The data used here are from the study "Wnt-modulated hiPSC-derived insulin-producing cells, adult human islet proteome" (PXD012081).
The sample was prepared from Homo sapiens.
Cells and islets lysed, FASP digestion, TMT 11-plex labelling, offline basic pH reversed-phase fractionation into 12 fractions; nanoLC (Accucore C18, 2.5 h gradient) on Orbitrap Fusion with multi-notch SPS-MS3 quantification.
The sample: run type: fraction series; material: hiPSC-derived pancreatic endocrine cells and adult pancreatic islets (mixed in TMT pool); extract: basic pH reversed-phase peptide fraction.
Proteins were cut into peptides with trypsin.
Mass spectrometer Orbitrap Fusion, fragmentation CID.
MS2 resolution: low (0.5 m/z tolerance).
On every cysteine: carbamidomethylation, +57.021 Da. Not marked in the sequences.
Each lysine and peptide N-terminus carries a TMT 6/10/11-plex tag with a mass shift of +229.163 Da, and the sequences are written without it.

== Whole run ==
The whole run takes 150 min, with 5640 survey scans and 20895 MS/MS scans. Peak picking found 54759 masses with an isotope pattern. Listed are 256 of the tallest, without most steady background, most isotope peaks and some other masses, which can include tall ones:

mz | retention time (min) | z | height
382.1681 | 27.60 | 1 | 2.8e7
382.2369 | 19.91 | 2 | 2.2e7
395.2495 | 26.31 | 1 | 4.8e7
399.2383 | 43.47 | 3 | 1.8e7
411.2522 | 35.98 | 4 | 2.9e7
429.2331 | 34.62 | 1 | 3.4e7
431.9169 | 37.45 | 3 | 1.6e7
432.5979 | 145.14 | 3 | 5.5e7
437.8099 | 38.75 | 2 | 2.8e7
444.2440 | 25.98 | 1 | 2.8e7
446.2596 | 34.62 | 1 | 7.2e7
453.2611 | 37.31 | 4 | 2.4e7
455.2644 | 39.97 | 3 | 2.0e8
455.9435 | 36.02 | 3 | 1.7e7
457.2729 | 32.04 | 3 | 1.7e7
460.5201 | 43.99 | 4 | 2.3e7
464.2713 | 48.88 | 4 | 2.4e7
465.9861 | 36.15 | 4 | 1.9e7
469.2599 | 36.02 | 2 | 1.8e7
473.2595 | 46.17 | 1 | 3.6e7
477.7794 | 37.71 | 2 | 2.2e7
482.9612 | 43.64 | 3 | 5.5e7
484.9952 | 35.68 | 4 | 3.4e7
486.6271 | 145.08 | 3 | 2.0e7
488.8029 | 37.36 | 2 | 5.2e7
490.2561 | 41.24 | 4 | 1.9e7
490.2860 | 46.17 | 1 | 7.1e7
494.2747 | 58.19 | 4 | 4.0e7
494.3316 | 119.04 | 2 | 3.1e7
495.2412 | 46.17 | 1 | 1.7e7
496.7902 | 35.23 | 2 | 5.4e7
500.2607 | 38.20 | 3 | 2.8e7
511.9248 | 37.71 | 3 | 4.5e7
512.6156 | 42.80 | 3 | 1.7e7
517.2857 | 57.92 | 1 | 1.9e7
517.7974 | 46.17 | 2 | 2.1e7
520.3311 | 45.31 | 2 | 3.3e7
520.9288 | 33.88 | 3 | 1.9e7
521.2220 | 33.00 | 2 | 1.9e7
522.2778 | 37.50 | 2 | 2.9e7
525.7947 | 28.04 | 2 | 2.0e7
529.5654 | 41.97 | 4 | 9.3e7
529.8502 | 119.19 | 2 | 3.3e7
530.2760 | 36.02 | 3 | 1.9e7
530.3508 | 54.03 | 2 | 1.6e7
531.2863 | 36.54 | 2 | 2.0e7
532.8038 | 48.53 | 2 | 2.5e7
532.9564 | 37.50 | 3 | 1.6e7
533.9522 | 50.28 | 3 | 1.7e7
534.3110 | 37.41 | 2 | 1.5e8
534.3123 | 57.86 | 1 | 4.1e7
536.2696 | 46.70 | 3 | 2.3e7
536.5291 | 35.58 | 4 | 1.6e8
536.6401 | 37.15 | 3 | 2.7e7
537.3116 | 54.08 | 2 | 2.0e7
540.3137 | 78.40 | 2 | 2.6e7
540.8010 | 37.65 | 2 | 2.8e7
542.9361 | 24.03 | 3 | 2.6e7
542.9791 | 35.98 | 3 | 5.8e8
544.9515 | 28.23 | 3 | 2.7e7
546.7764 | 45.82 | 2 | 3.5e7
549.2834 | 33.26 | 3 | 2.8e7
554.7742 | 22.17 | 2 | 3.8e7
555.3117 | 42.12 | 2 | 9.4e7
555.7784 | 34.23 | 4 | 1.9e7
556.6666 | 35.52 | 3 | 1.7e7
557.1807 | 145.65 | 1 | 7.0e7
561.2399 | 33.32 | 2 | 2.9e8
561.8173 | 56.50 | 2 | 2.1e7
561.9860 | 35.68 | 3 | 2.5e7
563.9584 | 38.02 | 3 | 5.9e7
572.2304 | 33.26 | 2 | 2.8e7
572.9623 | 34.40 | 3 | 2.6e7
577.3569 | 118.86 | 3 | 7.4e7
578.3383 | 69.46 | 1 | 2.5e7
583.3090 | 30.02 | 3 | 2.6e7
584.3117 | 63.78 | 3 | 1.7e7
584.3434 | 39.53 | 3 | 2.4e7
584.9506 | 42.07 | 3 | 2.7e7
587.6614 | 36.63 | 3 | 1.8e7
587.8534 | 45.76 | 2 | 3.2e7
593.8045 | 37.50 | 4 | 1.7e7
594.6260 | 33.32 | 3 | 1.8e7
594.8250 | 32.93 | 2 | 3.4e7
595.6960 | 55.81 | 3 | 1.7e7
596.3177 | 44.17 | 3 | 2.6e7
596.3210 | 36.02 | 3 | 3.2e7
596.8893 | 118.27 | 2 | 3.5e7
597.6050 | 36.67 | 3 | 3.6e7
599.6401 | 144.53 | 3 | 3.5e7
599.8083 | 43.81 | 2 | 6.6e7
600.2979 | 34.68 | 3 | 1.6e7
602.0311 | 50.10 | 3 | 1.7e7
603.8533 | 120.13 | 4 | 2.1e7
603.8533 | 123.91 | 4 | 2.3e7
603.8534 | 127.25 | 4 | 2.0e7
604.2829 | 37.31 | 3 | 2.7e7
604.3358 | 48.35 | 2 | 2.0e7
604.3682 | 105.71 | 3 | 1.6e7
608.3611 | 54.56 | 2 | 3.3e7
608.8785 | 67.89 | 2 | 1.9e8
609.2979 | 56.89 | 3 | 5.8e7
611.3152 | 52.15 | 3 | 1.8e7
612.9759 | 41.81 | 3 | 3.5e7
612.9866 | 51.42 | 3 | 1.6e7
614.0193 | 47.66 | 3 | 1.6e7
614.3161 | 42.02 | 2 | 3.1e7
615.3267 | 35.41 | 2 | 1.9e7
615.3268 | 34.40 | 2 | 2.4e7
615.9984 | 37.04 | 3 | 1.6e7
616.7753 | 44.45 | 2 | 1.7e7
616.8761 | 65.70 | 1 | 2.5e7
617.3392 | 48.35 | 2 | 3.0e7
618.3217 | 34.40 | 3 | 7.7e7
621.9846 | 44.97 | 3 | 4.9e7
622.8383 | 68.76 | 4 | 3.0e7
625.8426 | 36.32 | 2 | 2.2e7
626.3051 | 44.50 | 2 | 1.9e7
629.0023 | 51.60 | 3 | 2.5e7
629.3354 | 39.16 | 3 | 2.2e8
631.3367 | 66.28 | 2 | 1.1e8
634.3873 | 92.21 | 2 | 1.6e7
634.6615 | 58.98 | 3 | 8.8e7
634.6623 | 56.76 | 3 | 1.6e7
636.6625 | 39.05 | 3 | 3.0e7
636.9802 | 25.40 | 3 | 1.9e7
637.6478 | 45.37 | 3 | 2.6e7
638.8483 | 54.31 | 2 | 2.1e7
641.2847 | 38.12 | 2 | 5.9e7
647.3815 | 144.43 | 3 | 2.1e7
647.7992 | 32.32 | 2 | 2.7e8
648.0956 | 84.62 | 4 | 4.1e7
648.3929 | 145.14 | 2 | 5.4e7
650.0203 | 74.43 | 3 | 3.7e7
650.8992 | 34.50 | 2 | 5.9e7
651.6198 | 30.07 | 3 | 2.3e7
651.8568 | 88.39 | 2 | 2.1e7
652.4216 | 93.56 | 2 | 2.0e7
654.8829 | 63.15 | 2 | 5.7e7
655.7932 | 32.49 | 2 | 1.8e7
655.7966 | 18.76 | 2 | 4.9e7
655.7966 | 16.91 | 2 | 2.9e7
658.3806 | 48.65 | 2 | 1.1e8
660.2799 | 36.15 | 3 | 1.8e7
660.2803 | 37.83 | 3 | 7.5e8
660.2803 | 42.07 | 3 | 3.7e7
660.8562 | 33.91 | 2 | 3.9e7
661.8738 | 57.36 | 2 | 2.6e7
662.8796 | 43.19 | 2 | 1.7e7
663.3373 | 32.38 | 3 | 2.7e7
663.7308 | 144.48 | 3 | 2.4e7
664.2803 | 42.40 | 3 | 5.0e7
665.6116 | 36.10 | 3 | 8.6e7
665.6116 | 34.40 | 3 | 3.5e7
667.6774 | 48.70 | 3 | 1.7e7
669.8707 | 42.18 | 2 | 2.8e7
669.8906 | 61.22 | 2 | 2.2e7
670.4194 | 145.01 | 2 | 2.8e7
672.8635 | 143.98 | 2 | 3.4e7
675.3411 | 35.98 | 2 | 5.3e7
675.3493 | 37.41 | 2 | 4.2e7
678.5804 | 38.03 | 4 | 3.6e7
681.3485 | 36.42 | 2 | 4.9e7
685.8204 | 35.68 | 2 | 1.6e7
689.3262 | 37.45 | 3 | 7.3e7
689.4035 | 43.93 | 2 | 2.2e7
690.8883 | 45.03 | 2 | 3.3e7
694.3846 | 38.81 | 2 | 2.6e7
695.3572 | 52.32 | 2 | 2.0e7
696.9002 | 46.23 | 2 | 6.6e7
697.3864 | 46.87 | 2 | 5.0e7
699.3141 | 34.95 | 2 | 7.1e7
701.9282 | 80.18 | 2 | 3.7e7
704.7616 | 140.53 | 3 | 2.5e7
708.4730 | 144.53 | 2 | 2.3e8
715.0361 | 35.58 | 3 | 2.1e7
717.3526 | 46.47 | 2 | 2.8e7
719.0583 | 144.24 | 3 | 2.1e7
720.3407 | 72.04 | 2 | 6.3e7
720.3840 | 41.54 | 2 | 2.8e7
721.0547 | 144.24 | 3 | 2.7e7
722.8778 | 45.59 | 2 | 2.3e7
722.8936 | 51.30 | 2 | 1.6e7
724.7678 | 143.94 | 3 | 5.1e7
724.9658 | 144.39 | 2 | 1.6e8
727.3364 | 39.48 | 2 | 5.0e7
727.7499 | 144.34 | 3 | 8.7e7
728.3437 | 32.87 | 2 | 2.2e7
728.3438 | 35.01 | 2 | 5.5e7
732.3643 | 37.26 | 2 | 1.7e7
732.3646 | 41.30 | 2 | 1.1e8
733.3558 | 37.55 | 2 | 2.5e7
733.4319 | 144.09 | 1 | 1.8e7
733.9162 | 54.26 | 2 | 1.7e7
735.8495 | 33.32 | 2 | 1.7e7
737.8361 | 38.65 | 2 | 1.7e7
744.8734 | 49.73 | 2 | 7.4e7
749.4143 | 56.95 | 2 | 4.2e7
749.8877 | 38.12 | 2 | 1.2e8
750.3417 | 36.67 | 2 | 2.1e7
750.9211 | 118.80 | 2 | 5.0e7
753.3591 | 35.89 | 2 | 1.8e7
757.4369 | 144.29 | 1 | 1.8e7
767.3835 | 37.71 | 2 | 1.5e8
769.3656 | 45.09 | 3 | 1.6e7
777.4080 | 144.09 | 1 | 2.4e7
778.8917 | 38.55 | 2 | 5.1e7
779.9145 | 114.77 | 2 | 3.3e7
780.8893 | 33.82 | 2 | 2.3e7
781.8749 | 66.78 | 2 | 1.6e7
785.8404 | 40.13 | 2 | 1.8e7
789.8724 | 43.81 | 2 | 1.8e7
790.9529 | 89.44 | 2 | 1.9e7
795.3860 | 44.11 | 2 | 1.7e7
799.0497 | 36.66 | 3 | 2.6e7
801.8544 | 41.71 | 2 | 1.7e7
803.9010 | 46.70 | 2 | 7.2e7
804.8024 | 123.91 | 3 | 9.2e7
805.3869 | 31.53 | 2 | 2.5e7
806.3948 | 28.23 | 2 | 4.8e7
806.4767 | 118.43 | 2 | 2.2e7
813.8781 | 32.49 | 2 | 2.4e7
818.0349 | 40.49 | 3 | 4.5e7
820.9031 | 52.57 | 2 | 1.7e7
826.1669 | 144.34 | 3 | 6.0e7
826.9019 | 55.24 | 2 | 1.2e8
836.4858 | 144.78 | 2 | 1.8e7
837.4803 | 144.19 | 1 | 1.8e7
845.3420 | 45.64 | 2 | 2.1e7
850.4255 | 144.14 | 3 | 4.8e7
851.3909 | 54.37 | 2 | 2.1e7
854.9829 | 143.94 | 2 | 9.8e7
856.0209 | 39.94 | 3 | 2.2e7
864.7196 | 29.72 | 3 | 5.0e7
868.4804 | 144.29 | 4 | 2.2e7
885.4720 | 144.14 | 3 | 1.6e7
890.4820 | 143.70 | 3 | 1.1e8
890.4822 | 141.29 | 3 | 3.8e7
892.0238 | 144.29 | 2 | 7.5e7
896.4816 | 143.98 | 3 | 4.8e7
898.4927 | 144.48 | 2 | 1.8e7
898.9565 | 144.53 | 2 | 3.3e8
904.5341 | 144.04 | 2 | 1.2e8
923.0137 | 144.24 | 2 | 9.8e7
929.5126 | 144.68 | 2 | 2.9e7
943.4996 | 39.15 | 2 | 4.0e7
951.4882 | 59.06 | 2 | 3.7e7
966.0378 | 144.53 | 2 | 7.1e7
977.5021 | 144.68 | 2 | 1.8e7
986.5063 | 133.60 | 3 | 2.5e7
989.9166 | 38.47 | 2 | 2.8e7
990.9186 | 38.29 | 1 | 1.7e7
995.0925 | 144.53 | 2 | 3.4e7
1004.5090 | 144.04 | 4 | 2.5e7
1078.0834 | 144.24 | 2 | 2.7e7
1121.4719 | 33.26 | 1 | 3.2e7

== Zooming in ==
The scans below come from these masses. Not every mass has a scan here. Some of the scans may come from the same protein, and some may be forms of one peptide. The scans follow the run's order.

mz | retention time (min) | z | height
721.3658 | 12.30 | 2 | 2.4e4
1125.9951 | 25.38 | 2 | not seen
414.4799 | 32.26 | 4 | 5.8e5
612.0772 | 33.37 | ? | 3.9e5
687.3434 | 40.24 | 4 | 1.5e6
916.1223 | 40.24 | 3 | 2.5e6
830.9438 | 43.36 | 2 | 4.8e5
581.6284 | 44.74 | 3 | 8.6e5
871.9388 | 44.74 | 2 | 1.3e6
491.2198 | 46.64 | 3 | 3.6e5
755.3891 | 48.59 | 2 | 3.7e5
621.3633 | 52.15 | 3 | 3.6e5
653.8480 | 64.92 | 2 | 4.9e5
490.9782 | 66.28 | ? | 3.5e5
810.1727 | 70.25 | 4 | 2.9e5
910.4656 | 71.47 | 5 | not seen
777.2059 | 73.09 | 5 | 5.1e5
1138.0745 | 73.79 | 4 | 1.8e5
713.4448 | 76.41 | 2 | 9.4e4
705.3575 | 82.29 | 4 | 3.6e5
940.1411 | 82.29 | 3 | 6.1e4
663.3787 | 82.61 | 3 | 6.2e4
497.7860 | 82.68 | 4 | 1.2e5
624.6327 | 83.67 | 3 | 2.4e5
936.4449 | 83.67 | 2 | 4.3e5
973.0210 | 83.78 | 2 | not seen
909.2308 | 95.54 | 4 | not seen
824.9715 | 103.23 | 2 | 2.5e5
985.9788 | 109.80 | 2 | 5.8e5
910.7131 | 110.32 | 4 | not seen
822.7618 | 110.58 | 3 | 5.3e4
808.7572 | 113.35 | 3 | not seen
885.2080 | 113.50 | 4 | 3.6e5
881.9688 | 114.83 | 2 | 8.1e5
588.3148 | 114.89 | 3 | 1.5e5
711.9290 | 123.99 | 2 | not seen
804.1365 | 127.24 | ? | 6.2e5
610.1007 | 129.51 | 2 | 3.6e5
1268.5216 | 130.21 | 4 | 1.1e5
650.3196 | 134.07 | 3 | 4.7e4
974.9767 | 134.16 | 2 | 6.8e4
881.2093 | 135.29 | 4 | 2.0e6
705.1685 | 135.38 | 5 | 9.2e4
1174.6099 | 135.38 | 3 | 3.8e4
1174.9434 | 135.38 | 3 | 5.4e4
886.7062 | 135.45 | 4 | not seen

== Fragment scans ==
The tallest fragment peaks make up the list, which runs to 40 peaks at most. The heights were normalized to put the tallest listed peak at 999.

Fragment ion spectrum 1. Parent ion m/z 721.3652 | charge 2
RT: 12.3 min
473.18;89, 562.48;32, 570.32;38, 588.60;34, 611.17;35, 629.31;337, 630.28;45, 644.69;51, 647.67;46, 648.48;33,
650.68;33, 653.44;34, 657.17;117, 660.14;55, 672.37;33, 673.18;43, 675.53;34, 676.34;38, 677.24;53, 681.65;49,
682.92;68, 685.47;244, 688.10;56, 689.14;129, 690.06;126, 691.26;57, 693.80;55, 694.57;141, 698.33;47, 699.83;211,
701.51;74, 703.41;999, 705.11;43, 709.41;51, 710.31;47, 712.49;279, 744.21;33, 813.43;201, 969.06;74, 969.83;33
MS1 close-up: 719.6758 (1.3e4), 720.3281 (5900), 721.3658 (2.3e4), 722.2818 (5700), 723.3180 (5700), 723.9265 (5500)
Peak annotations: nothing assigned
Rank 1: no confident match

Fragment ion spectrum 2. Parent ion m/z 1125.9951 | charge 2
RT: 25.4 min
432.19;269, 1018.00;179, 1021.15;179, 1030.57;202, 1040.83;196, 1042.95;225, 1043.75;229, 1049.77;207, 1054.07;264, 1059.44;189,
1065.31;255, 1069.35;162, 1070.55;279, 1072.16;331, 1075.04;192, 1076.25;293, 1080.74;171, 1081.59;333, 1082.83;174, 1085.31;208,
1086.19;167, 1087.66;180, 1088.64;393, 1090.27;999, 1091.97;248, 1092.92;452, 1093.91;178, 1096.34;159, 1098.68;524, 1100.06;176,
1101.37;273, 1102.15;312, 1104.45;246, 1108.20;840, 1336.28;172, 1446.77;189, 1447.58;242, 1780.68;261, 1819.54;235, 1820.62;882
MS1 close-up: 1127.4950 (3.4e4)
Peak annotations:
432.19 → y4
1030.57 → b10
1446.77 → b14
1447.58 → y14-17
1819.54 → b17
Rank 1: LESGGGGEGGEGTEEEDGAER
Probability: 60%
Other contenders: another sequence or form (confidence 40%)
Protein: Protein arginine N-methyltransferase 6 (PRMT6, Q96LA8), if the peptide is right

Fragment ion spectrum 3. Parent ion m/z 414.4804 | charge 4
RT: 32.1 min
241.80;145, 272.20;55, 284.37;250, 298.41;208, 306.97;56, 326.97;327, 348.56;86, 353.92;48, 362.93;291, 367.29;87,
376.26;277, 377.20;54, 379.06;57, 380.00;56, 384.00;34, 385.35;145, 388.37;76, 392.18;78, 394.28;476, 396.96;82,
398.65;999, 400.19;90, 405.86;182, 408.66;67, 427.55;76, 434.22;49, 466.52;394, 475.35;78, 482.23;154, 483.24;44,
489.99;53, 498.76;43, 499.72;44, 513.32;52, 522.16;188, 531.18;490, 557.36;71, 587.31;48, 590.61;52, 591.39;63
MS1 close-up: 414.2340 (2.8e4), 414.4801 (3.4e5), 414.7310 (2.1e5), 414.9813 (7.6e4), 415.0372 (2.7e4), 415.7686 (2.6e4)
Peak annotations:
241.80 → b2^2
298.41 → b3^2
362.93 → b4^2
367.29 → b1
376.26 → y1
377.20 → y1+i
394.28 → b8^3
466.52 → y6^2
475.35 → y2
482.23 → b2
483.24 → b2+i
531.18 → y7^2
587.31 → y8^2
Rank 1: HDLETAM(ox)HVK
Probability: 99%
Protein: CAP-Gly domain-containing linker protein 2 (CLIP2, Q9UDT6)

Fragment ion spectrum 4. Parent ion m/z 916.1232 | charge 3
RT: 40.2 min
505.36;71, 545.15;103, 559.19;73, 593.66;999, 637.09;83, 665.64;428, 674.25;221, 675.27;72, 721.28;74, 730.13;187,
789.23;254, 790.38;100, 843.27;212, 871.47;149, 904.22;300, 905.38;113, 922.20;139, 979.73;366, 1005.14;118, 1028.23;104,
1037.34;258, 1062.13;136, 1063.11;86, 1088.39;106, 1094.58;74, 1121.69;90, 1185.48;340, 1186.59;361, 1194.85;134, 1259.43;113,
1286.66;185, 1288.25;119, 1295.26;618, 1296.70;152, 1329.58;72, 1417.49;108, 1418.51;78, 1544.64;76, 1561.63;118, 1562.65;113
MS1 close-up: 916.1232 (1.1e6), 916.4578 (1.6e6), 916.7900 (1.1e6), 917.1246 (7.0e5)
Peak annotations:
505.36 → y2
559.19 → b3
593.66 → y6^2
637.09 → y7^2
665.64 → y8^2
674.25 → b4
675.27 → b4+i
730.13 → y9^2 or y16^3
789.23 → b5
790.38 → b5+i
843.27 → y11^2
871.47 → y12^2
904.22 → b6
905.38 → b6+i
922.20 → y13^2
979.73 → y14^2
1005.14 → b7
1028.23 → y15-18^2 or y15-17^2
1037.34 → y15^2
1062.13 → b8
1063.11 → b8+i
1088.39 → y5
1094.58 → y16^2
1121.69 → b17^2
1185.48 → y6
1194.85 → y18^2
1288.25 → b10
1329.58 → y8
1417.49 → b11
1418.51 → b11+i
1561.63 → b13
1562.65 → b13+i
Rank 1: EAEDDDTGPEEGSPPKEEK
Probability: 99%
Protein: Trans-Golgi network integral membrane protein 2 (TGOLN2, O43493)

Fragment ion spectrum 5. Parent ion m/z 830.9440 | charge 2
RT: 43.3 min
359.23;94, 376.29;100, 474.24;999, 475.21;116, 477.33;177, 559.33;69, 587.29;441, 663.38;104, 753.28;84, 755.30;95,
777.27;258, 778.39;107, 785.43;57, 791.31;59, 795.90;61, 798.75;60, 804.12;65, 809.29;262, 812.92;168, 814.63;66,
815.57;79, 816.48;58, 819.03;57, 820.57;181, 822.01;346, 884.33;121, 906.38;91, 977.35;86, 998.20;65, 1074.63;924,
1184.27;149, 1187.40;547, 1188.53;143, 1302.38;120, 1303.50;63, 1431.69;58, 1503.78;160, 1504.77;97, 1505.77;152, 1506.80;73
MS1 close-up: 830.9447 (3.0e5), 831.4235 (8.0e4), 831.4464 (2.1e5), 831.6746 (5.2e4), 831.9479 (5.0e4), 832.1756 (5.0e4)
Peak annotations:
359.23 → b1 or y1-17
376.29 → y1
474.24 → b2
475.21 → b2+i
477.33 → y2
559.33 → a3
587.29 → b3
663.38 → y4
755.30 → b5
777.27 → y5
778.39 → y5+i
822.01 → precursor-18^2
884.33 → b6
906.38 → y6
977.35 → y7
998.20 → b7
1074.63 → y8
1184.27 → b9
1187.40 → y9
1188.53 → y9+i
1302.38 → y10
1303.50 → y10+i
Rank 1: EDLPAENGETK
Probability: 99%
Protein: Non-histone chromosomal protein HMG-14 (HMGN1, P05114)

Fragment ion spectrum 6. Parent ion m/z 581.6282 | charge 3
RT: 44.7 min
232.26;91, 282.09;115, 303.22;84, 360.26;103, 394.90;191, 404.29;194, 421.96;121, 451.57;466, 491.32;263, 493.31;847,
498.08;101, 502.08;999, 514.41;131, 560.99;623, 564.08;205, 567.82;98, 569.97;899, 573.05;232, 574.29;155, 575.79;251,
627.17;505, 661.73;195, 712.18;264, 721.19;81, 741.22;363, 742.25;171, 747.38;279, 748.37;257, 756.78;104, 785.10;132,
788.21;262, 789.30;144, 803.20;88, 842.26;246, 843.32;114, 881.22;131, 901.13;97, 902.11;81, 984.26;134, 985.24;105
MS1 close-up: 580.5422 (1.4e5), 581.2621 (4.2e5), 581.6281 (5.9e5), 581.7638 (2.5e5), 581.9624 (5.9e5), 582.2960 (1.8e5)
Peak annotations:
232.26 → y2
303.22 → y3
404.29 → y4
421.96 → y8^2
451.57 → b8^2
491.32 → y5
502.08 → b9^2
514.41 → b4
575.79 → precursor-18^3
627.17 → b11^2
721.19 → b13^2
741.22 → y7
742.25 → y7+i
747.38 → b14-18^2
756.78 → b14^2
785.10 → b15^2
788.21 → b7
789.30 → b7+i
842.26 → y8
843.32 → y8+i
Rank 1: GGVACGGLTYSSTAGR
Probability: 99%

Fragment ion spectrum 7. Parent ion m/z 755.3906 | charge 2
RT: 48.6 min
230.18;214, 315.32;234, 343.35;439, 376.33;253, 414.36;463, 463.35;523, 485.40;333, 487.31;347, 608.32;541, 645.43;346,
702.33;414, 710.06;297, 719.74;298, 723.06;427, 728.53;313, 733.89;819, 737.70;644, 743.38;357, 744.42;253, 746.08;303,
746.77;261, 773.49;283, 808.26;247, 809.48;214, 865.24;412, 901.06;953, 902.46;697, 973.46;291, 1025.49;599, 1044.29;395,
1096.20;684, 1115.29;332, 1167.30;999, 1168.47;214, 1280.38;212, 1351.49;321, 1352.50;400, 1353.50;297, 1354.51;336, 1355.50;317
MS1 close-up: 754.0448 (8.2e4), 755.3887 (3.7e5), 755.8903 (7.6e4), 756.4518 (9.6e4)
Peak annotations:
315.32 → a1
343.35 → b1
414.36 → b2
485.40 → b3
608.32 → y6
645.43 → b4
702.33 → b5
746.08 → precursor-18^2
773.49 → b6
808.26 → y8
865.24 → y9
902.46 → b7
973.46 → b8
1025.49 → y10
1096.20 → y11
1167.30 → y12
1168.47 → y12+i
Rank 1: LAACGAEAAAYGR
Probability: 99%
Protein: NADH dehydrogenase [ubiquinone] 1 alpha subcomplex assembly factor 8 (NDUFAF8, A1L188)

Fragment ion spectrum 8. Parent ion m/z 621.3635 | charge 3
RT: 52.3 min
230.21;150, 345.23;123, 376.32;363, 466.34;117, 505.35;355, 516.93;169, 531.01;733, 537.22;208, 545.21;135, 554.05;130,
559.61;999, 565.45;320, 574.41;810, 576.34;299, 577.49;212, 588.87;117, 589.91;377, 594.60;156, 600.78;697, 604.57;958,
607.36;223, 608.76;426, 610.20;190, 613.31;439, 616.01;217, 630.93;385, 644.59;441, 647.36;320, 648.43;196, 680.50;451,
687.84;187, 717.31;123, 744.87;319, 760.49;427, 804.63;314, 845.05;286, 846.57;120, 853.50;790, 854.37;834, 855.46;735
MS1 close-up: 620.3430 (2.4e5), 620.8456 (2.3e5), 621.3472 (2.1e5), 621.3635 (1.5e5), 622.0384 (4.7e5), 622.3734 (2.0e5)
Peak annotations:
376.32 → y1
559.61 → y9^2
576.34 → y3
608.76 → b9^2
647.36 → y4
687.84 → b11^2
717.31 → a4
846.57 → b5
Rank 1: TREETAAQVASLK
Probability: 65%
Other contenders: DWEGLTSLLLEK (confidence 10%); another sequence or form (confidence 25%)
Protein: Polycystin-2 (PKD2, Q13563), if the peptide is right

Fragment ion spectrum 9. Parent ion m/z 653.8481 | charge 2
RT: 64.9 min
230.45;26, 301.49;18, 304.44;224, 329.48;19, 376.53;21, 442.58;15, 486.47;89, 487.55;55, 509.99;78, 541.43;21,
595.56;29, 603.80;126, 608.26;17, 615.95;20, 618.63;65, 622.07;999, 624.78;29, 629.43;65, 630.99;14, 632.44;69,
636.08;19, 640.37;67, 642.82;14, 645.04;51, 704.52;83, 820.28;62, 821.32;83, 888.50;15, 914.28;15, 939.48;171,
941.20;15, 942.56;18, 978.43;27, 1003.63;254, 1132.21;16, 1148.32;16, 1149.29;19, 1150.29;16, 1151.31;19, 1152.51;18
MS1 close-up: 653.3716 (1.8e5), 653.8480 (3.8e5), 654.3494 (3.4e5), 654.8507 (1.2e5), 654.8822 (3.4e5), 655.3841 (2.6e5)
Peak annotations:
304.44 → y2
603.80 → y5
645.04 → precursor-18^2
704.52 → b4
978.43 → y8
1003.63 → b7
Rank 1: VIM(ox)DALDER
Probability: 99%
Protein: Tripartite motif-containing protein 29 (TRIM29, Q14134)

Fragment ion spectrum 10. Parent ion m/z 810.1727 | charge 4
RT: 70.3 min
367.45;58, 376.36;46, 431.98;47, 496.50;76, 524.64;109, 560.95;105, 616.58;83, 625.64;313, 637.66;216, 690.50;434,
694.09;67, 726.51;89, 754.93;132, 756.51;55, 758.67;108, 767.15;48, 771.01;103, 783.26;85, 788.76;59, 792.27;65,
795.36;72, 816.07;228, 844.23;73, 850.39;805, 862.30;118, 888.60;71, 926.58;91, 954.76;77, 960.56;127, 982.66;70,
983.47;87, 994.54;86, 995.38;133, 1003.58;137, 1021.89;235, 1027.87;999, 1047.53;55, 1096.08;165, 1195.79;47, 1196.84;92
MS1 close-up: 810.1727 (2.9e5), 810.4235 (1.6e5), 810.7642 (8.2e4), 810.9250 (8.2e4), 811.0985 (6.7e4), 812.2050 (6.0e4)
Peak annotations:
367.45 → y2^2
376.36 → y1
431.98 → y3^2
496.50 → y4^2
524.64 → b5^2
560.95 → y5^2
625.64 → y6^2
637.66 → b7^2
690.50 → b4
694.09 → b8^2
726.51 → y8^2
754.93 → y9^2
758.67 → b9^2
795.36 → y10-18^2
816.07 → b10^2
850.39 → y16^3
862.30 → y11^2 or y3
888.60 → y17^3
926.58 → y12^2
960.56 → y19^3
983.47 → y13^2
995.38 → b14^2
1096.08 → y15^2
Rank 1: ESEDKPEIEDVGSDEEEEKK
Probability: 99%
Protein: Heat shock protein HSP 90-alpha (HSP90AA1, P07900)

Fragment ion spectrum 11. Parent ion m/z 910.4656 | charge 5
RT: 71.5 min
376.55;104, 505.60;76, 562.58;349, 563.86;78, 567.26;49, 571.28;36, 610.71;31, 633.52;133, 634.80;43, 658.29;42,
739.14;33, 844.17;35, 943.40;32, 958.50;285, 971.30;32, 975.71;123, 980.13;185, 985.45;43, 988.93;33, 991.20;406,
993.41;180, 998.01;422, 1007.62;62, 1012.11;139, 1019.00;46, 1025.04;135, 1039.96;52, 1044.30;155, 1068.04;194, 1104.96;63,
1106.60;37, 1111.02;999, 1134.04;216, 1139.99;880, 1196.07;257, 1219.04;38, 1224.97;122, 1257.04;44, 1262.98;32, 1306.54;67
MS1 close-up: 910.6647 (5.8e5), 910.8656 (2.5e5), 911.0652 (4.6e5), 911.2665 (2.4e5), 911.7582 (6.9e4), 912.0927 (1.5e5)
Peak annotations:
376.55 → y1
505.60 → y2
562.58 → y3
567.26 → y9^2
610.71 → y10^2
633.52 → y4
844.17 → b11^2
958.50 → b13^2
991.20 → b21^3
998.01 → y24^3 or b14-18^2
1025.04 → b22^3
1068.04 → b23^3
1111.02 → b24^3
1139.99 → b25^3
1196.07 → b27^3
1224.97 → y19-18^2 or b28^3
1257.04 → b19^2
Rank 1: QAEVANQETKEDLPAENGETKTEESPASDEAGEK
Probability: 99%
Protein: Non-histone chromosomal protein HMG-14 (HMGN1, P05114)

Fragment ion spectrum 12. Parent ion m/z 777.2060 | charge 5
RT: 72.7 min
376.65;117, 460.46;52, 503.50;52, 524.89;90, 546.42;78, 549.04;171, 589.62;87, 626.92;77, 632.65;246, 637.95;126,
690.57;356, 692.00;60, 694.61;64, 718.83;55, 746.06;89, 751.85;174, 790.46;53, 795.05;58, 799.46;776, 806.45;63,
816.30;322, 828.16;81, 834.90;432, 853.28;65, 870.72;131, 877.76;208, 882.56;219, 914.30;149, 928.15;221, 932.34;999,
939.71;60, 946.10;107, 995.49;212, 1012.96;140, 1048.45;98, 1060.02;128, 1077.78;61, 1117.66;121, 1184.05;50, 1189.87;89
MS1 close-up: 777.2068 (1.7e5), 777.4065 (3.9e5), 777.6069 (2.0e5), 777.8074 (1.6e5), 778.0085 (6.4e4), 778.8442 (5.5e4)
Against scan 10, this peptide measures about 644.33 Da heavier. Shared peaks include scan 10's b4, b10^2 and b14^2. Shifted by that mass, divided by the ion's charge: that scan's y8^2 to 1048.45 (y12^2 here).
Peak annotations:
690.57 → b4
816.30 → b10^2
870.72 → y17^3
946.10 → y19^3
995.49 → b14^2
1048.45 → y12^2
1117.66 → y14-18^2
1184.05 → y15^2
Rank 1: ESEDKPEIEDVGSDEEEEKKDGDK
Probability: 99%
Protein: Heat shock protein HSP 90-alpha (HSP90AA1, P07900)

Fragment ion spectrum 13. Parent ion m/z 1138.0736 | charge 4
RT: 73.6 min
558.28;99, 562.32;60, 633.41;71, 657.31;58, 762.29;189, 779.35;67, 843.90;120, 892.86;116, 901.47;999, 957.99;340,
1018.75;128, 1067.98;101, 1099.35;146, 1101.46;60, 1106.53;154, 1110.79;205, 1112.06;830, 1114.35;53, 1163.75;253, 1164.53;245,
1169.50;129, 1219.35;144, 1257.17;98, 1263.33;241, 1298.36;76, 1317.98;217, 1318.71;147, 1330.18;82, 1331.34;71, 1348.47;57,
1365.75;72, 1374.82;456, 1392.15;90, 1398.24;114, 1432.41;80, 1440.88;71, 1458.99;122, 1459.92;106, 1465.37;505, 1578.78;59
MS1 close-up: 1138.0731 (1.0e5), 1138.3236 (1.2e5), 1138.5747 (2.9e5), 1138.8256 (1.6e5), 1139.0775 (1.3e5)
Against scan 11, this peptide measures about 0.97 Da heavier. Recurring here: scan 11's b11^2, b19^2, b23^3, b24^3, y3 and y4.
Peak annotations:
558.28 → b3
562.32 → y3
633.41 → y4
657.31 → b4
762.29 → y5
779.35 → b10^2
843.90 → b11^2
901.47 → b12^2
957.99 → b13^2
1067.98 → b23^3
1099.35 → b8
1106.53 → b16^2
1110.79 → b24^3
1112.06 → y17^2
1114.35 → y9-18
1163.75 → b17^2
1169.50 → y18^2
1219.35 → y10
1257.17 → b19^2
1263.33 → b29^3
1317.98 → y21^2
1330.18 → b31^3
1348.47 → y11
1365.75 → y22-18^2
1374.82 → y22^2
1392.15 → b33^3 or y33-18^3
1398.24 → y33^3
1432.41 → y23^2
1578.78 → y13
Rank 1: QAEVANQETKEDLPAEN(deam)GETKTEESPASDEAGEK
Probability: 95%
Protein: Non-histone chromosomal protein HMG-14 (HMGN1, P05114)

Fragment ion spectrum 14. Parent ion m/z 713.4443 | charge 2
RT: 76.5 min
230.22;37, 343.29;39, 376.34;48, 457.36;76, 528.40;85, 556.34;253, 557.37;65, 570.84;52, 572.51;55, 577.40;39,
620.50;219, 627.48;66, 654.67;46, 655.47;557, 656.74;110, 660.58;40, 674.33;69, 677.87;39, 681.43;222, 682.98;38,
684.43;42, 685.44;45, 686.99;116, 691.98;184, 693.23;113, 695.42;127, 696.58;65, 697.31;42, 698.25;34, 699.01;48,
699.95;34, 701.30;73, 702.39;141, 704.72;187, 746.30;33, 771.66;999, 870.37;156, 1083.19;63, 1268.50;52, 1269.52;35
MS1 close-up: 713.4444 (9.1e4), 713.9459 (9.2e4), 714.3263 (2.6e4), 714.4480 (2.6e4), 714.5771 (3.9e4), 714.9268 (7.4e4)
Peak annotations:
343.29 → b1
376.34 → y1
457.36 → b2
528.40 → a3
556.34 → b3
557.37 → b3+i
577.40 → y3
627.48 → a4
655.47 → b4
674.33 → y4
704.72 → precursor-18^2
771.66 → y5
870.37 → y6
Rank 1: LNVVPPSNK
Probability: 99%
Protein: Coxsackievirus and adenovirus receptor (CXADR, P78310)

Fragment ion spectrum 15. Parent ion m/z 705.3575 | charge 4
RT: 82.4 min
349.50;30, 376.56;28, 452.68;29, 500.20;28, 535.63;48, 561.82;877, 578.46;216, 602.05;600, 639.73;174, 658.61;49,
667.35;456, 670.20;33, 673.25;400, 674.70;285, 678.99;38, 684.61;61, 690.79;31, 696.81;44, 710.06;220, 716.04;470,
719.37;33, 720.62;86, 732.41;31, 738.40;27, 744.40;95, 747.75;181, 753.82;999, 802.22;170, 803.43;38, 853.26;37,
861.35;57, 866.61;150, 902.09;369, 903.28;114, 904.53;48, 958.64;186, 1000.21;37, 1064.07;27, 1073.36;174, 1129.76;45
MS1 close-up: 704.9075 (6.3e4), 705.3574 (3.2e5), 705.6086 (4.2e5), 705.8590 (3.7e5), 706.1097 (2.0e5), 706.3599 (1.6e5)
Peak annotations:
639.73 → y17^3
658.61 → y18^3
673.25 → b16^3
716.04 → b17^3
720.62 → b11^2
732.41 → b4
802.22 → y7
866.61 → b13^2
902.09 → b14^2
958.64 → b15^2 or y17^2
1064.07 → b17-18^2
1073.36 → b17^2
1129.76 → b18^2
Rank 1: HHLDLGHNSQAYEALTQIPDSSR
Probability: 99%
Protein: Nuclear pore complex protein Nup160 (NUP160, Q12769)

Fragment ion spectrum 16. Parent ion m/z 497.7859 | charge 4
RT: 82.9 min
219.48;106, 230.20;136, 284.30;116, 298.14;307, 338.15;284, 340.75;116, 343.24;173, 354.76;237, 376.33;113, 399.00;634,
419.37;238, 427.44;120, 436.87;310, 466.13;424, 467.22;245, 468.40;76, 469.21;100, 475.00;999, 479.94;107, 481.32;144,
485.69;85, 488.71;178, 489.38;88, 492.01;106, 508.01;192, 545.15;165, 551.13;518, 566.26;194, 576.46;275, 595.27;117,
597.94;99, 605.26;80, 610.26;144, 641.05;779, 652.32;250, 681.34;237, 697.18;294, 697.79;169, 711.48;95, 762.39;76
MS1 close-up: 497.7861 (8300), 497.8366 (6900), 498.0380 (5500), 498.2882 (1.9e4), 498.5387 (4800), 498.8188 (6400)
Peak annotations:
298.14 → b3^2
338.15 → y2
354.76 → b4^2
399.00 → b6^3
419.37 → b5^2
436.87 → b7^3
466.13 → b2
467.22 → y3
468.40 → y3+i
475.00 → b8^3
551.13 → b10^3
566.26 → y4
576.46 → y7^2
595.27 → b3
597.94 → b6^2
641.05 → y8^2
681.34 → y5
762.39 → y10^2
Rank 1: VHELEKLDVEYR
Probability: 99%
Protein: CAP-Gly domain-containing linker protein 2 (CLIP2, Q9UDT6)

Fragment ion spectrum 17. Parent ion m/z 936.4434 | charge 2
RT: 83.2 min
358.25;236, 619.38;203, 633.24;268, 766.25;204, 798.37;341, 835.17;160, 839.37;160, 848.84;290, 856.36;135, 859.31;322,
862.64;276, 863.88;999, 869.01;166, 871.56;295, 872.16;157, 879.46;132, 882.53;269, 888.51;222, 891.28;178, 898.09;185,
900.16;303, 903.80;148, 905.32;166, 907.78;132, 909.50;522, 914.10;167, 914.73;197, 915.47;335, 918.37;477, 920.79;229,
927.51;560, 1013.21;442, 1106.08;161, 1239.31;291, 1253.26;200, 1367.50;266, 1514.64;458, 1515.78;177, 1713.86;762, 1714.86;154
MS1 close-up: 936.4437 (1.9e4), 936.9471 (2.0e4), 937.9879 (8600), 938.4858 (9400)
Peak annotations:
358.25 → b1
619.38 → b3
633.24 → y5
766.25 → b4
798.37 → b11^2
859.31 → y7
909.50 → b5-17
927.51 → precursor-18^2
1013.21 → b6
1239.31 → b8
1253.26 → y10
1367.50 → y11
1514.64 → y12
1515.78 → y12+i
Rank 1: QFNFCSPETVREE
Probability: 99%
Protein: Pancreatic triacylglycerol lipase (PNLIP, P16233)

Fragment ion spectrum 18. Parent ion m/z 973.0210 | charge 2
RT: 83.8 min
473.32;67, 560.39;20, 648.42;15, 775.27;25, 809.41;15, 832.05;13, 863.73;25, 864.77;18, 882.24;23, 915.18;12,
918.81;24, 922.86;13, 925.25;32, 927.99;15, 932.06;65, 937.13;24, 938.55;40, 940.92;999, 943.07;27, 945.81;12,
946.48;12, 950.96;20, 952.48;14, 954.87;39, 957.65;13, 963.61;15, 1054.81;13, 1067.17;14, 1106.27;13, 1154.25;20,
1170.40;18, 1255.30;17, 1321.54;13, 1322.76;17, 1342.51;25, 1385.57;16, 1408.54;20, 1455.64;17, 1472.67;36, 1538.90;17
Peak annotations:
473.32 → y2
560.39 → y3
775.27 → y5
938.55 → y6
1342.51 → y10
1472.67 → b11
Rank 1: LM(ox)LSTSEYSQSPK
Probability: 90%
Protein: TP53-binding protein 1 (TP53BP1, Q12888)

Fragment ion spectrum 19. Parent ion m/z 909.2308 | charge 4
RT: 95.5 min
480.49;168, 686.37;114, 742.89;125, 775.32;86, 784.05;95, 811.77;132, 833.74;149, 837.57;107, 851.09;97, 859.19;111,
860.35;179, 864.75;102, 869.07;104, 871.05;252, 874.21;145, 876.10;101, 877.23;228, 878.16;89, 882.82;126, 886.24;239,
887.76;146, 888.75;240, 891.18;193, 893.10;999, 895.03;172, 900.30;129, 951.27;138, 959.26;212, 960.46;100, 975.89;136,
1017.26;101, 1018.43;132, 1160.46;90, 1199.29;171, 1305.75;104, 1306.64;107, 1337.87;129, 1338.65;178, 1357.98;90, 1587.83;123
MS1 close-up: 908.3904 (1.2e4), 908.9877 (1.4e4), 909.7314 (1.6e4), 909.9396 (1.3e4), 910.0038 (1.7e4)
Peak annotations:
480.49 → y8^2
837.57 → y12^2
859.19 → b11^2
895.03 → y13^2
1017.26 → y15^2
1338.65 → b17^2
1357.98 → b8
Rank 1: M(ox)KLEPNLGEDDEDKDLEPGPSGTSK
Probability: 90%
Protein: Symplekin (SYMPK, Q92797)

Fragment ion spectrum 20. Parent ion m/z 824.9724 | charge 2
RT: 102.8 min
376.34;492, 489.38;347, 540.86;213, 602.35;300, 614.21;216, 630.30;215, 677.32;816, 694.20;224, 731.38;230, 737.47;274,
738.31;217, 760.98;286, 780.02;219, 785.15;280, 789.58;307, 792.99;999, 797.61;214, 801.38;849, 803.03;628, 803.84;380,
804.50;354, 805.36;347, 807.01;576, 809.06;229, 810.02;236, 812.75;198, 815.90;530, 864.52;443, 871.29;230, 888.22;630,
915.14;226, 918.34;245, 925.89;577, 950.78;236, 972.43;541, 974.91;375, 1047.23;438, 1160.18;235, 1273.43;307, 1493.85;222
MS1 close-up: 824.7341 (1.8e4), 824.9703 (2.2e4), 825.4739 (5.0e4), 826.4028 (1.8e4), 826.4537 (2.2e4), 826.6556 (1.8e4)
Peak annotations:
376.34 → y1
489.38 → y2
602.35 → y3
630.30 → y9^2
677.32 → b4
731.38 → y4
815.90 → precursor-18^2
918.34 → b6
972.43 → y6
1047.23 → b7
1273.43 → b9
Rank 1: CTADQLEILK
Probability: 99%
Protein: Ski oncogene (SKI, P12755)

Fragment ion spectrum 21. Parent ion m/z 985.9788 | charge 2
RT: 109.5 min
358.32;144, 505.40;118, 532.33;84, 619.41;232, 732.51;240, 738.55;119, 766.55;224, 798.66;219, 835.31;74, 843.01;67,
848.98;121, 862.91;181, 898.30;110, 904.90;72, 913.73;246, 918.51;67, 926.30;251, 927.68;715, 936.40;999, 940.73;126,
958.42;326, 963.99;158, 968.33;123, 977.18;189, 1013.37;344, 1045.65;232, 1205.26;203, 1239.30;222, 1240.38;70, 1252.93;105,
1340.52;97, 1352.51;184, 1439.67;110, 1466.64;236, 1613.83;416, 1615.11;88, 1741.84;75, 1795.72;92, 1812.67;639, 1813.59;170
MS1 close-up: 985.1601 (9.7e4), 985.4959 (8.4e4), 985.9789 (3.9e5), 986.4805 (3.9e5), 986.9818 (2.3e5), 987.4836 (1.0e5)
Relative to scan 17, the neutral mass is about 99.07 Da heavier. Recurring here: scan 17's b1, b3, b4, b6 and b8. Moved by the same mass: that scan's y5 to 732.51 (y6 here), y7 to 958.42 (y8 here), y10 to 1352.51 (y11 here), y11 to 1466.64 (y12 here), y12 to 1613.83 (y13 here).
Peak annotations:
358.32 → b1
505.40 → b2
532.33 → y4
619.41 → b3
732.51 → y6
738.55 → a4
766.55 → b4
798.66 → b11^2 or y13-18^2
862.91 → b12^2
898.30 → a5
918.51 → b13-18^2
926.30 → b5
927.68 → b13^2
958.42 → y8
977.18 → precursor-18^2
1013.37 → b6
1045.65 → y9
1205.26 → y10
1239.30 → b8
1240.38 → b8+i
1340.52 → b9
1352.51 → y11
1439.67 → b10
1466.64 → y12
1613.83 → y13
Rank 1: QFNFCSPETVREEV
Probability: 99%
Protein: Pancreatic triacylglycerol lipase (PNLIP, P16233)

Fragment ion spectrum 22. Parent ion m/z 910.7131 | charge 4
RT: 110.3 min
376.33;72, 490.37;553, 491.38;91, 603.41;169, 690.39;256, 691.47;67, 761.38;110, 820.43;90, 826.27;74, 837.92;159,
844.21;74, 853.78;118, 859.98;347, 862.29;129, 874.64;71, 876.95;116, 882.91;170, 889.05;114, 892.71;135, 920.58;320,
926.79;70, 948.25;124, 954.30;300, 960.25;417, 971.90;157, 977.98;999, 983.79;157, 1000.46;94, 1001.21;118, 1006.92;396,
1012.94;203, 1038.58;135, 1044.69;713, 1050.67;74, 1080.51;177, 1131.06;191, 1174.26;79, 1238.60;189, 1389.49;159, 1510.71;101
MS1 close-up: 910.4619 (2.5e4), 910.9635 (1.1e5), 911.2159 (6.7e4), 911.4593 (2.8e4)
Peak annotations:
376.33 → y1
490.37 → y2
491.38 → y2+i
603.41 → y3
690.39 → y4 or b4-17
761.38 → y5
862.29 → y6
983.79 → y14^2
1044.69 → y8-18
1080.51 → b15^2
1131.06 → b16^2
1238.60 → b18^2
1389.49 → b21^2
Rank 1: FQDSEFSSSQGEDEKTSQTSLTASINK as its M+1 isotope
Probability: 98%
Protein: Soluble lamin-associated protein of 75 kDa (FAM169A, Q9Y6X4)

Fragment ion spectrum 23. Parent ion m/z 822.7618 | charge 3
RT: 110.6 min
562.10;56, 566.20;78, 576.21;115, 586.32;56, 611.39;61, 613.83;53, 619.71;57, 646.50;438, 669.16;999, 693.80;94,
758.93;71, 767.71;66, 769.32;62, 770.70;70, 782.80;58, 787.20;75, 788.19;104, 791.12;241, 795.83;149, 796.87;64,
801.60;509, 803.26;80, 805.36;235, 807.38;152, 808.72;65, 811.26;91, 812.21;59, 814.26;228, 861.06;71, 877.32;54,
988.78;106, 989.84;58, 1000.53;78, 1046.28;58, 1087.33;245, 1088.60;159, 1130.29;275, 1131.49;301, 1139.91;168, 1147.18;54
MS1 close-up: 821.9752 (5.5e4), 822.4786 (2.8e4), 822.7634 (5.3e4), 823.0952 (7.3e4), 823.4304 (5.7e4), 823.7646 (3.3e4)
Peak annotations:
576.21 → b9^2
586.32 → y5
611.39 → b10^2
669.16 → b11^2
Rank 1: RALEEPGPAADPTAFQGPWAR
Probability: 90%
Protein: Dynein axonemal assembly factor 5 (DNAAF5, Q86Y56)

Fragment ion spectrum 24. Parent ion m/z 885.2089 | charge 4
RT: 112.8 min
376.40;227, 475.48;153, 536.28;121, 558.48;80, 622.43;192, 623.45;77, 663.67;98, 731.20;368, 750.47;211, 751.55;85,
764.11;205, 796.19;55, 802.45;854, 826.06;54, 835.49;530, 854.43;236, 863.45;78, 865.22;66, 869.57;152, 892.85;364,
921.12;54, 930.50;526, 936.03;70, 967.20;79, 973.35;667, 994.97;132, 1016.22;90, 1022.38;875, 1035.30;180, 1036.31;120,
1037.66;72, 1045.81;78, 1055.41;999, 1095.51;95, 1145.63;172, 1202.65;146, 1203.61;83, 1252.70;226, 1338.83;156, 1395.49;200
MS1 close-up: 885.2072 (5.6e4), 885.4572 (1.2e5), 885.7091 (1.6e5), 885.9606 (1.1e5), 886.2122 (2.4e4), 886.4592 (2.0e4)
Peak annotations:
376.40 → y1
475.48 → y2
536.28 → b6^2
622.43 → y3
623.45 → y3+i
663.67 → b14^3
750.47 → y4
751.55 → y4+i
764.11 → b17^3
802.45 → b18^3
835.49 → b19^3
892.85 → b21^3
930.50 → b22^3
994.97 → b14^2
1095.51 → b16^2
1202.65 → b18^2
Rank 1: GTLKPDSTHSNEFDSDVDVGDLQM(ox)VK
Probability: 99%
Protein: Pancreatic triacylglycerol lipase (PNLIP, P16233)

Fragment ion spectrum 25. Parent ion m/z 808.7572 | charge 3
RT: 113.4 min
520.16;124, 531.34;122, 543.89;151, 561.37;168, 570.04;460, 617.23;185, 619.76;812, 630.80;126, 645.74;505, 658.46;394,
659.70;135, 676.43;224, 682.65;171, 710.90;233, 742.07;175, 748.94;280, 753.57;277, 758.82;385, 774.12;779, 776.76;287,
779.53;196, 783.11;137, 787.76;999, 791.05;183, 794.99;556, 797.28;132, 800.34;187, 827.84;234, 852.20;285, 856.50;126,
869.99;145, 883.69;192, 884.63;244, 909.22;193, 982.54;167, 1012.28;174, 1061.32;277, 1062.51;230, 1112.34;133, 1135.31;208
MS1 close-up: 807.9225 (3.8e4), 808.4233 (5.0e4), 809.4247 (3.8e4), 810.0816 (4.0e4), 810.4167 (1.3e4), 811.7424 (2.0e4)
Peak annotations:
531.34 → y9^2
645.74 → y11^2
758.82 → y13^2
774.12 → b15^2
852.20 → b8
909.22 → b9
1012.28 → b19^2
1061.32 → y9
1135.31 → b11
Rank 1: AGPAAGPTGPEPMPSYAQLVQR
Probability: 30%
Other contenders: another sequence or form (confidence 70%)
Protein: Ceramide synthase 1 (CERS1, P27544), if the peptide is right

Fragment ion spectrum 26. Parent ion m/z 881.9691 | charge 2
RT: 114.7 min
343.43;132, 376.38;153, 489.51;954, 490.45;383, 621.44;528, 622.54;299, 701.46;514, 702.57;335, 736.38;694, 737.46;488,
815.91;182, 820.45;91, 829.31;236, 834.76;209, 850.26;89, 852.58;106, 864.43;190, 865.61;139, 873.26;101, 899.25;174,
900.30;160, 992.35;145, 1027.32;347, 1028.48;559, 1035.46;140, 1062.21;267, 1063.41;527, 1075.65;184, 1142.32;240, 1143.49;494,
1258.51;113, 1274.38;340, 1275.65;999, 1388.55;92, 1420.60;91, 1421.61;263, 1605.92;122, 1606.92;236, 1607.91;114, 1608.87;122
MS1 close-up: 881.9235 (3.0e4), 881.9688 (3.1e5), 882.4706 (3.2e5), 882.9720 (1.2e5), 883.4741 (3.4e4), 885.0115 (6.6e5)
Peak annotations:
343.43 → b1
376.38 → y1
489.51 → y2
490.45 → y2+i
621.44 → b3
701.46 → y4
736.38 → b4
864.43 → y5
899.25 → b5
1027.32 → y6
1062.21 → b6
1142.32 → y7
1274.38 → b8
1420.60 → y9
Rank 1: IYDDYYPDLK
Probability: 99%
Protein: Coxsackievirus and adenovirus receptor (CXADR, P78310)

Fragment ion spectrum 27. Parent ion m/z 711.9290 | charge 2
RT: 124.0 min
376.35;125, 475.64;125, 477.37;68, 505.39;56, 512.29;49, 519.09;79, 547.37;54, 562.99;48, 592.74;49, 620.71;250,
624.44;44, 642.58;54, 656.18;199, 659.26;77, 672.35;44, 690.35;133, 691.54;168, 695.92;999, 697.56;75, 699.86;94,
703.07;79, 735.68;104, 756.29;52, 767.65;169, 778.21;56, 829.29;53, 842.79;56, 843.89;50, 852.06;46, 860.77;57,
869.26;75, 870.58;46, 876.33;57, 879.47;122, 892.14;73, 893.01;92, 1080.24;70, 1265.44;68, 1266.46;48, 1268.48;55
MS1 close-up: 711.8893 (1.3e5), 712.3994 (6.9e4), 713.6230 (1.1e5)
Peak annotations:
376.35 → y1
512.29 → y6^2
547.37 → b3
672.35 → y4-18
690.35 → y4
703.07 → precursor-18^2
876.33 → y5
Rank 1: LGFWSQVK
Probability: 90%
Protein: Protein arginine N-methyltransferase 6 (PRMT6, Q96LA8)

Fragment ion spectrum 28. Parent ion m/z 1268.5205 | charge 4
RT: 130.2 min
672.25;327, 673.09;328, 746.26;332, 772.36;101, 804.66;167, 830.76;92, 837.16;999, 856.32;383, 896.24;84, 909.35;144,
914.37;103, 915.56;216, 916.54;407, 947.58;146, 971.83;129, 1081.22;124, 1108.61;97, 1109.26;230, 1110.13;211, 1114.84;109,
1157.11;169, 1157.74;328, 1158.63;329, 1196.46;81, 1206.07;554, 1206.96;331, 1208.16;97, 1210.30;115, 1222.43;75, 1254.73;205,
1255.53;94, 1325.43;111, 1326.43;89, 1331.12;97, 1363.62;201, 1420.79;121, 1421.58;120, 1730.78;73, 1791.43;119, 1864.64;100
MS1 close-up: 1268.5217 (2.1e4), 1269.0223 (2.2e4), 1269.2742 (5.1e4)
Peak annotations:
672.25 → y10^2
746.26 → y11^2
837.16 → y20^3
896.24 → b5
909.35 → y22^3
914.37 → y6
947.58 → y23^3
1109.26 → y17^2
1114.84 → y28^3
1157.74 → y18^2
1206.07 → y19^2
1210.30 → b8
1254.73 → y20^2
1325.43 → b9
1326.43 → b9+i
1420.79 → y23^2
Rank 1: DYLCDGQEDCEDGSDELDCGPPPPCEPNEFPCGN(deam)GHCALK as its M+1 isotope
Probability: 85%
Other contenders: another sequence or form (confidence 15%)
Protein: Basement membrane-specific heparan sulfate proteoglycan core protein (HSPG2, P98160)

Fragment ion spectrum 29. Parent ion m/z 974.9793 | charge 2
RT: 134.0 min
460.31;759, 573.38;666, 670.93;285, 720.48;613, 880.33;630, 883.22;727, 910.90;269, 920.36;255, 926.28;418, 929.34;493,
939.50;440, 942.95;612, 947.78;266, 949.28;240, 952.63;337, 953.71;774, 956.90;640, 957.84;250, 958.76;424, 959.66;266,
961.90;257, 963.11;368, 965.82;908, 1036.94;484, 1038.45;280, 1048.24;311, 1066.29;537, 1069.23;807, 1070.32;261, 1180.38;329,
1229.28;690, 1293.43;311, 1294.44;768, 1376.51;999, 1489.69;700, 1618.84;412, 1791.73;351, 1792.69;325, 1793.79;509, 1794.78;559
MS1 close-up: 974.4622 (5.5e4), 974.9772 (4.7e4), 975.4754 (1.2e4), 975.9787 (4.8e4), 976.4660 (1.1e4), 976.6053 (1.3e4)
Peak annotations:
460.31 → b2
573.38 → b3
720.48 → b4
880.33 → b5
883.22 → y7
949.28 → b6-18
965.82 → precursor-18^2
1038.45 → a7
1066.29 → b7
1069.23 → y9
1070.32 → y9+i
1180.38 → b8
1229.28 → y10
1376.51 → y11
1489.69 → y12
1618.84 → y13
Rank 1: TELFCSVNCLSAYR
Probability: 99%
Protein: Zinc finger MYM-type protein 4 (ZMYM4, Q5VZL5)

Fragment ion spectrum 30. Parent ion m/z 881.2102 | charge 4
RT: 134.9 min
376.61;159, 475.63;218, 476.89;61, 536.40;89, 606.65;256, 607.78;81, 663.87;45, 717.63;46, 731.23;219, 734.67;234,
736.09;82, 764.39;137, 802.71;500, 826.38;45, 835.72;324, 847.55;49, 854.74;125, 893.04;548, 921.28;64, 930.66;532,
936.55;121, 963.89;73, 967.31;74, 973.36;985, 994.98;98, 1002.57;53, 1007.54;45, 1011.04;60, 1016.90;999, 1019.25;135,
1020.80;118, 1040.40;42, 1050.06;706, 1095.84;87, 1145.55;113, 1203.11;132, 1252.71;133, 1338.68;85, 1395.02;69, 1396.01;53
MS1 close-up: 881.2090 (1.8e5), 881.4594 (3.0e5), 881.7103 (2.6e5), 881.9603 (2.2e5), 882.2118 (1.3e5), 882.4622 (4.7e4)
Against scan 24, this peptide measures about 15.99 Da lighter. Shared peaks include that scan's b14^2, b16^2, y1 and y2. Shifted by that mass: that scan's y3 to 606.65, y4 to 734.67.
Peak annotations:
376.61 → y1
475.63 → y2
606.65 → y3
607.78 → y3+i
717.63 → y4-17
734.67 → y4
847.55 → y5
963.89 → y15^2
994.98 → b14^2
1016.90 → b24^3
1020.80 → y16^2
1095.84 → b16^2
1145.55 → b17^2
1395.02 → b22^2
Rank 1: GTLKPDSTHSNEFDSDVDVGDLQMVK
Probability: 99%
Protein: Pancreatic triacylglycerol lipase (PNLIP, P16233)

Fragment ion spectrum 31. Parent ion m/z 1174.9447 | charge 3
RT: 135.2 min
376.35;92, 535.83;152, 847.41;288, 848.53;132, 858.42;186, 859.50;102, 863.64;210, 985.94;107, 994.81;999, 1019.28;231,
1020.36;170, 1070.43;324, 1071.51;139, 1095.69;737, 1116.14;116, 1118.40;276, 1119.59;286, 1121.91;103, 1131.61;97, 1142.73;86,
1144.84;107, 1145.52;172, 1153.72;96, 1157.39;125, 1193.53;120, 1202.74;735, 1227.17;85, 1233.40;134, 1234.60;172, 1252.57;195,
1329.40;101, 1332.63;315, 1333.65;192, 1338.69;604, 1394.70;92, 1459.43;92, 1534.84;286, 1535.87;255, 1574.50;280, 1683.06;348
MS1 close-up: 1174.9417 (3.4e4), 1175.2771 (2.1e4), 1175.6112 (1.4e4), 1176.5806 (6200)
Peak annotations:
376.35 → y1
535.83 → b6^2
847.41 → y5
848.53 → y5+i
858.42 → b4
859.50 → b4+i
863.64 → b12^2
985.94 → b14-18^2
994.81 → b14^2
1019.28 → y7
1020.36 → y7+i
1070.43 → b6
1071.51 → b6+i
1095.69 → b16^2
1118.40 → y8
1145.52 → b17^2
1157.39 → b7
1202.74 → b18^2
1227.17 → y20^2
1233.40 → y9
1252.57 → b19^2
1329.40 → b21-18^2
1332.63 → y10
1333.65 → y10+i
1338.69 → b21^2
1459.43 → b23^2
1534.84 → y12
1535.87 → y12+i
1574.50 → b25^2
Rank 1: GTLKPDSTHSN(deam)EFDSDVDVGDLQMVK
Probability: 40%
Other contenders: GTLKPDSTHSNEFDSDVDVGDLQ(deam)MVK (confidence 30%); GTLKPDSTHSNEFDSDVDVGDLQMVK as its M+1 isotope (confidence 20%)
Protein: Pancreatic triacylglycerol lipase (PNLIP, P16233)

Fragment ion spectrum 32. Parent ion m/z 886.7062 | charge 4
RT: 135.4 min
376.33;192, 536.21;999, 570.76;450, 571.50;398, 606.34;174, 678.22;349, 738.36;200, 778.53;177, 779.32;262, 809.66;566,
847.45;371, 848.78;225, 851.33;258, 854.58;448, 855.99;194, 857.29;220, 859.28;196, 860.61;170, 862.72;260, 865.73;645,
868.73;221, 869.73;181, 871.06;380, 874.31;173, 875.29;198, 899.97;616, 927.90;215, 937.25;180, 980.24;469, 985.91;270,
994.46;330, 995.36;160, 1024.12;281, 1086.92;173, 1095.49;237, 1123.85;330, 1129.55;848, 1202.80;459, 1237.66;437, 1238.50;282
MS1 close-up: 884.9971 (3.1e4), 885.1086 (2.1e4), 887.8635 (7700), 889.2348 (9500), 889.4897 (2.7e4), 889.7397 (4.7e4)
Peak annotations:
376.33 → y1
536.21 → b6^2
606.34 → y3
809.66 → b18^3
847.45 → y5
899.97 → b21^3
937.25 → b13^2
980.24 → b23^3
994.46 → b14^2
1024.12 → b24^3
1095.49 → b16^2
1237.66 → y20^2
Rank 1: GTLKPDSTHSNEFDSDVDVGDLQMVK and a sodium ion in place of a proton (+21.982 Da), position not fixed by the fragments
Probability: 40%
Other contenders: another sequence or form (confidence 60%)
Protein: Pancreatic triacylglycerol lipase (PNLIP, P16233), if the peptide is right

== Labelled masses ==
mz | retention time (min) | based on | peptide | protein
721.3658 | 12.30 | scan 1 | unknown | -
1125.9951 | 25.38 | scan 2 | LESGGGGEGGEGTEEEDGAER (uncertain) | PRMT6, if the peptide is right
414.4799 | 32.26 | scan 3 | HDLETAM(ox)HVK | CLIP2
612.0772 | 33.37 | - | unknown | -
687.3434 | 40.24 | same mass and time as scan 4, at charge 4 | EAEDDDTGPEEGSPPKEEK | TGOLN2
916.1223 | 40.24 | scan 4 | EAEDDDTGPEEGSPPKEEK | TGOLN2
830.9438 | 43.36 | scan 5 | EDLPAENGETK | HMGN1
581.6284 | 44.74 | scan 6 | GGVACGGLTYSSTAGR | -
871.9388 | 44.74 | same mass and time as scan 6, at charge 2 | GGVACGGLTYSSTAGR | -
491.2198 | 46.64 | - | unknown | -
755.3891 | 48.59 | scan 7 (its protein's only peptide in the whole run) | LAACGAEAAAYGR | NDUFAF8 (rests on one peptide)
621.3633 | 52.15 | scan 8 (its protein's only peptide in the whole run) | TREETAAQVASLK (uncertain) | PKD2, if the peptide is right (rests on one peptide)
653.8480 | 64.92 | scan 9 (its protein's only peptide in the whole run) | VIM(ox)DALDER | TRIM29 (rests on one peptide)
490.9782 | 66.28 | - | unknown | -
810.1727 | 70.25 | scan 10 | ESEDKPEIEDVGSDEEEEKK | HSP90AA1
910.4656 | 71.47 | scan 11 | QAEVANQETKEDLPAENGETKTEESPASDEAGEK | HMGN1
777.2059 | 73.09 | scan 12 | ESEDKPEIEDVGSDEEEEKKDGDK | HSP90AA1
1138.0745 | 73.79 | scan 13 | QAEVANQETKEDLPAEN(deam)GETKTEESPASDEAGEK | HMGN1
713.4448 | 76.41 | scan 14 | LNVVPPSNK | CXADR
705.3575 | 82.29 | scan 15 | HHLDLGHNSQAYEALTQIPDSSR | NUP160
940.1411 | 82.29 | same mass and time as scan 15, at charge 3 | HHLDLGHNSQAYEALTQIPDSSR | NUP160
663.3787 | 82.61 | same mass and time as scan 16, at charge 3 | VHELEKLDVEYR | CLIP2
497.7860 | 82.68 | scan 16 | VHELEKLDVEYR | CLIP2
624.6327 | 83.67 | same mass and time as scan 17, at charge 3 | QFNFCSPETVREE | PNLIP
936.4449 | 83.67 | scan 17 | QFNFCSPETVREE | PNLIP
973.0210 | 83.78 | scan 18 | LM(ox)LSTSEYSQSPK | TP53BP1
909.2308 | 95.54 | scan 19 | M(ox)KLEPNLGEDDEDKDLEPGPSGTSK | SYMPK
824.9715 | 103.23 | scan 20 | CTADQLEILK | SKI
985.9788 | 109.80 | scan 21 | QFNFCSPETVREEV | PNLIP
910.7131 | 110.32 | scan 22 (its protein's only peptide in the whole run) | FQDSEFSSSQGEDEKTSQTSLTASINK as its M+1 isotope | FAM169A (rests on one peptide)
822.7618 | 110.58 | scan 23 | RALEEPGPAADPTAFQGPWAR | DNAAF5
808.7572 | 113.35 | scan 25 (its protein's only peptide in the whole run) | AGPAAGPTGPEPMPSYAQLVQR (only a guess) | CERS1, if the peptide is right (rests on one peptide)
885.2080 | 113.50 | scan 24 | GTLKPDSTHSNEFDSDVDVGDLQM(ox)VK | PNLIP
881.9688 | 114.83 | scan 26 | IYDDYYPDLK | CXADR
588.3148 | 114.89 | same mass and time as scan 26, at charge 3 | IYDDYYPDLK | CXADR
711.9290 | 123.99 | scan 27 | LGFWSQVK | PRMT6
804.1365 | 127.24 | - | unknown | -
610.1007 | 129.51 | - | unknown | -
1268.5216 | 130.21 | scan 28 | DYLCDGQEDCEDGSDELDCGPPPPCEPNEFPCGN(deam)GHCALK as its M+1 isotope | HSPG2
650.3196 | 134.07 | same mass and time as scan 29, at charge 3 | TELFCSVNCLSAYR | ZMYM4
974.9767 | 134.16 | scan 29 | TELFCSVNCLSAYR | ZMYM4
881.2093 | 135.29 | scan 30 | GTLKPDSTHSNEFDSDVDVGDLQMVK | PNLIP
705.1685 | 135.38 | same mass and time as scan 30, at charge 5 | GTLKPDSTHSNEFDSDVDVGDLQMVK | PNLIP
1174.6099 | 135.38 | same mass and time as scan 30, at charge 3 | GTLKPDSTHSNEFDSDVDVGDLQMVK | PNLIP
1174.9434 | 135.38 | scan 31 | GTLKPDSTHSN(deam)EFDSDVDVGDLQMVK (uncertain) | PNLIP
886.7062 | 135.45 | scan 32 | GTLKPDSTHSNEFDSDVDVGDLQMVK + a sodium ion in place of a proton (+21.982 Da) (site open) (only a guess) | PNLIP, if the peptide is right

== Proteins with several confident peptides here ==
- Scans 3 and 16: 2 peptides of CAP-Gly domain-containing linker protein 2 (CLIP2, Q9UDT6). These scans cover residues 671-680 and 732-743 of its 1046 residues.
- Scans 5, 11 and 13: 2 peptides of Non-histone chromosomal protein HMG-14 (HMGN1, P05114). These scans cover residues 62-95 of its 100 residues.
- Scans 10 and 12: 2 peptides of Heat shock protein HSP 90-alpha (HSP90AA1, P07900). These scans cover residues 251-274 of its 732 residues.
- Scans 14 and 26: 2 peptides of Coxsackievirus and adenovirus receptor (CXADR, P78310). These scans cover residues 79-88 and 227-235 of its 365 residues.
- Scans 17, 21, 24, 30 and 31: 3 peptides of Pancreatic triacylglycerol lipase (PNLIP, P16233). These scans cover residues 391-416 and 445-458 of its 465 residues. Scan 32 may belong here too.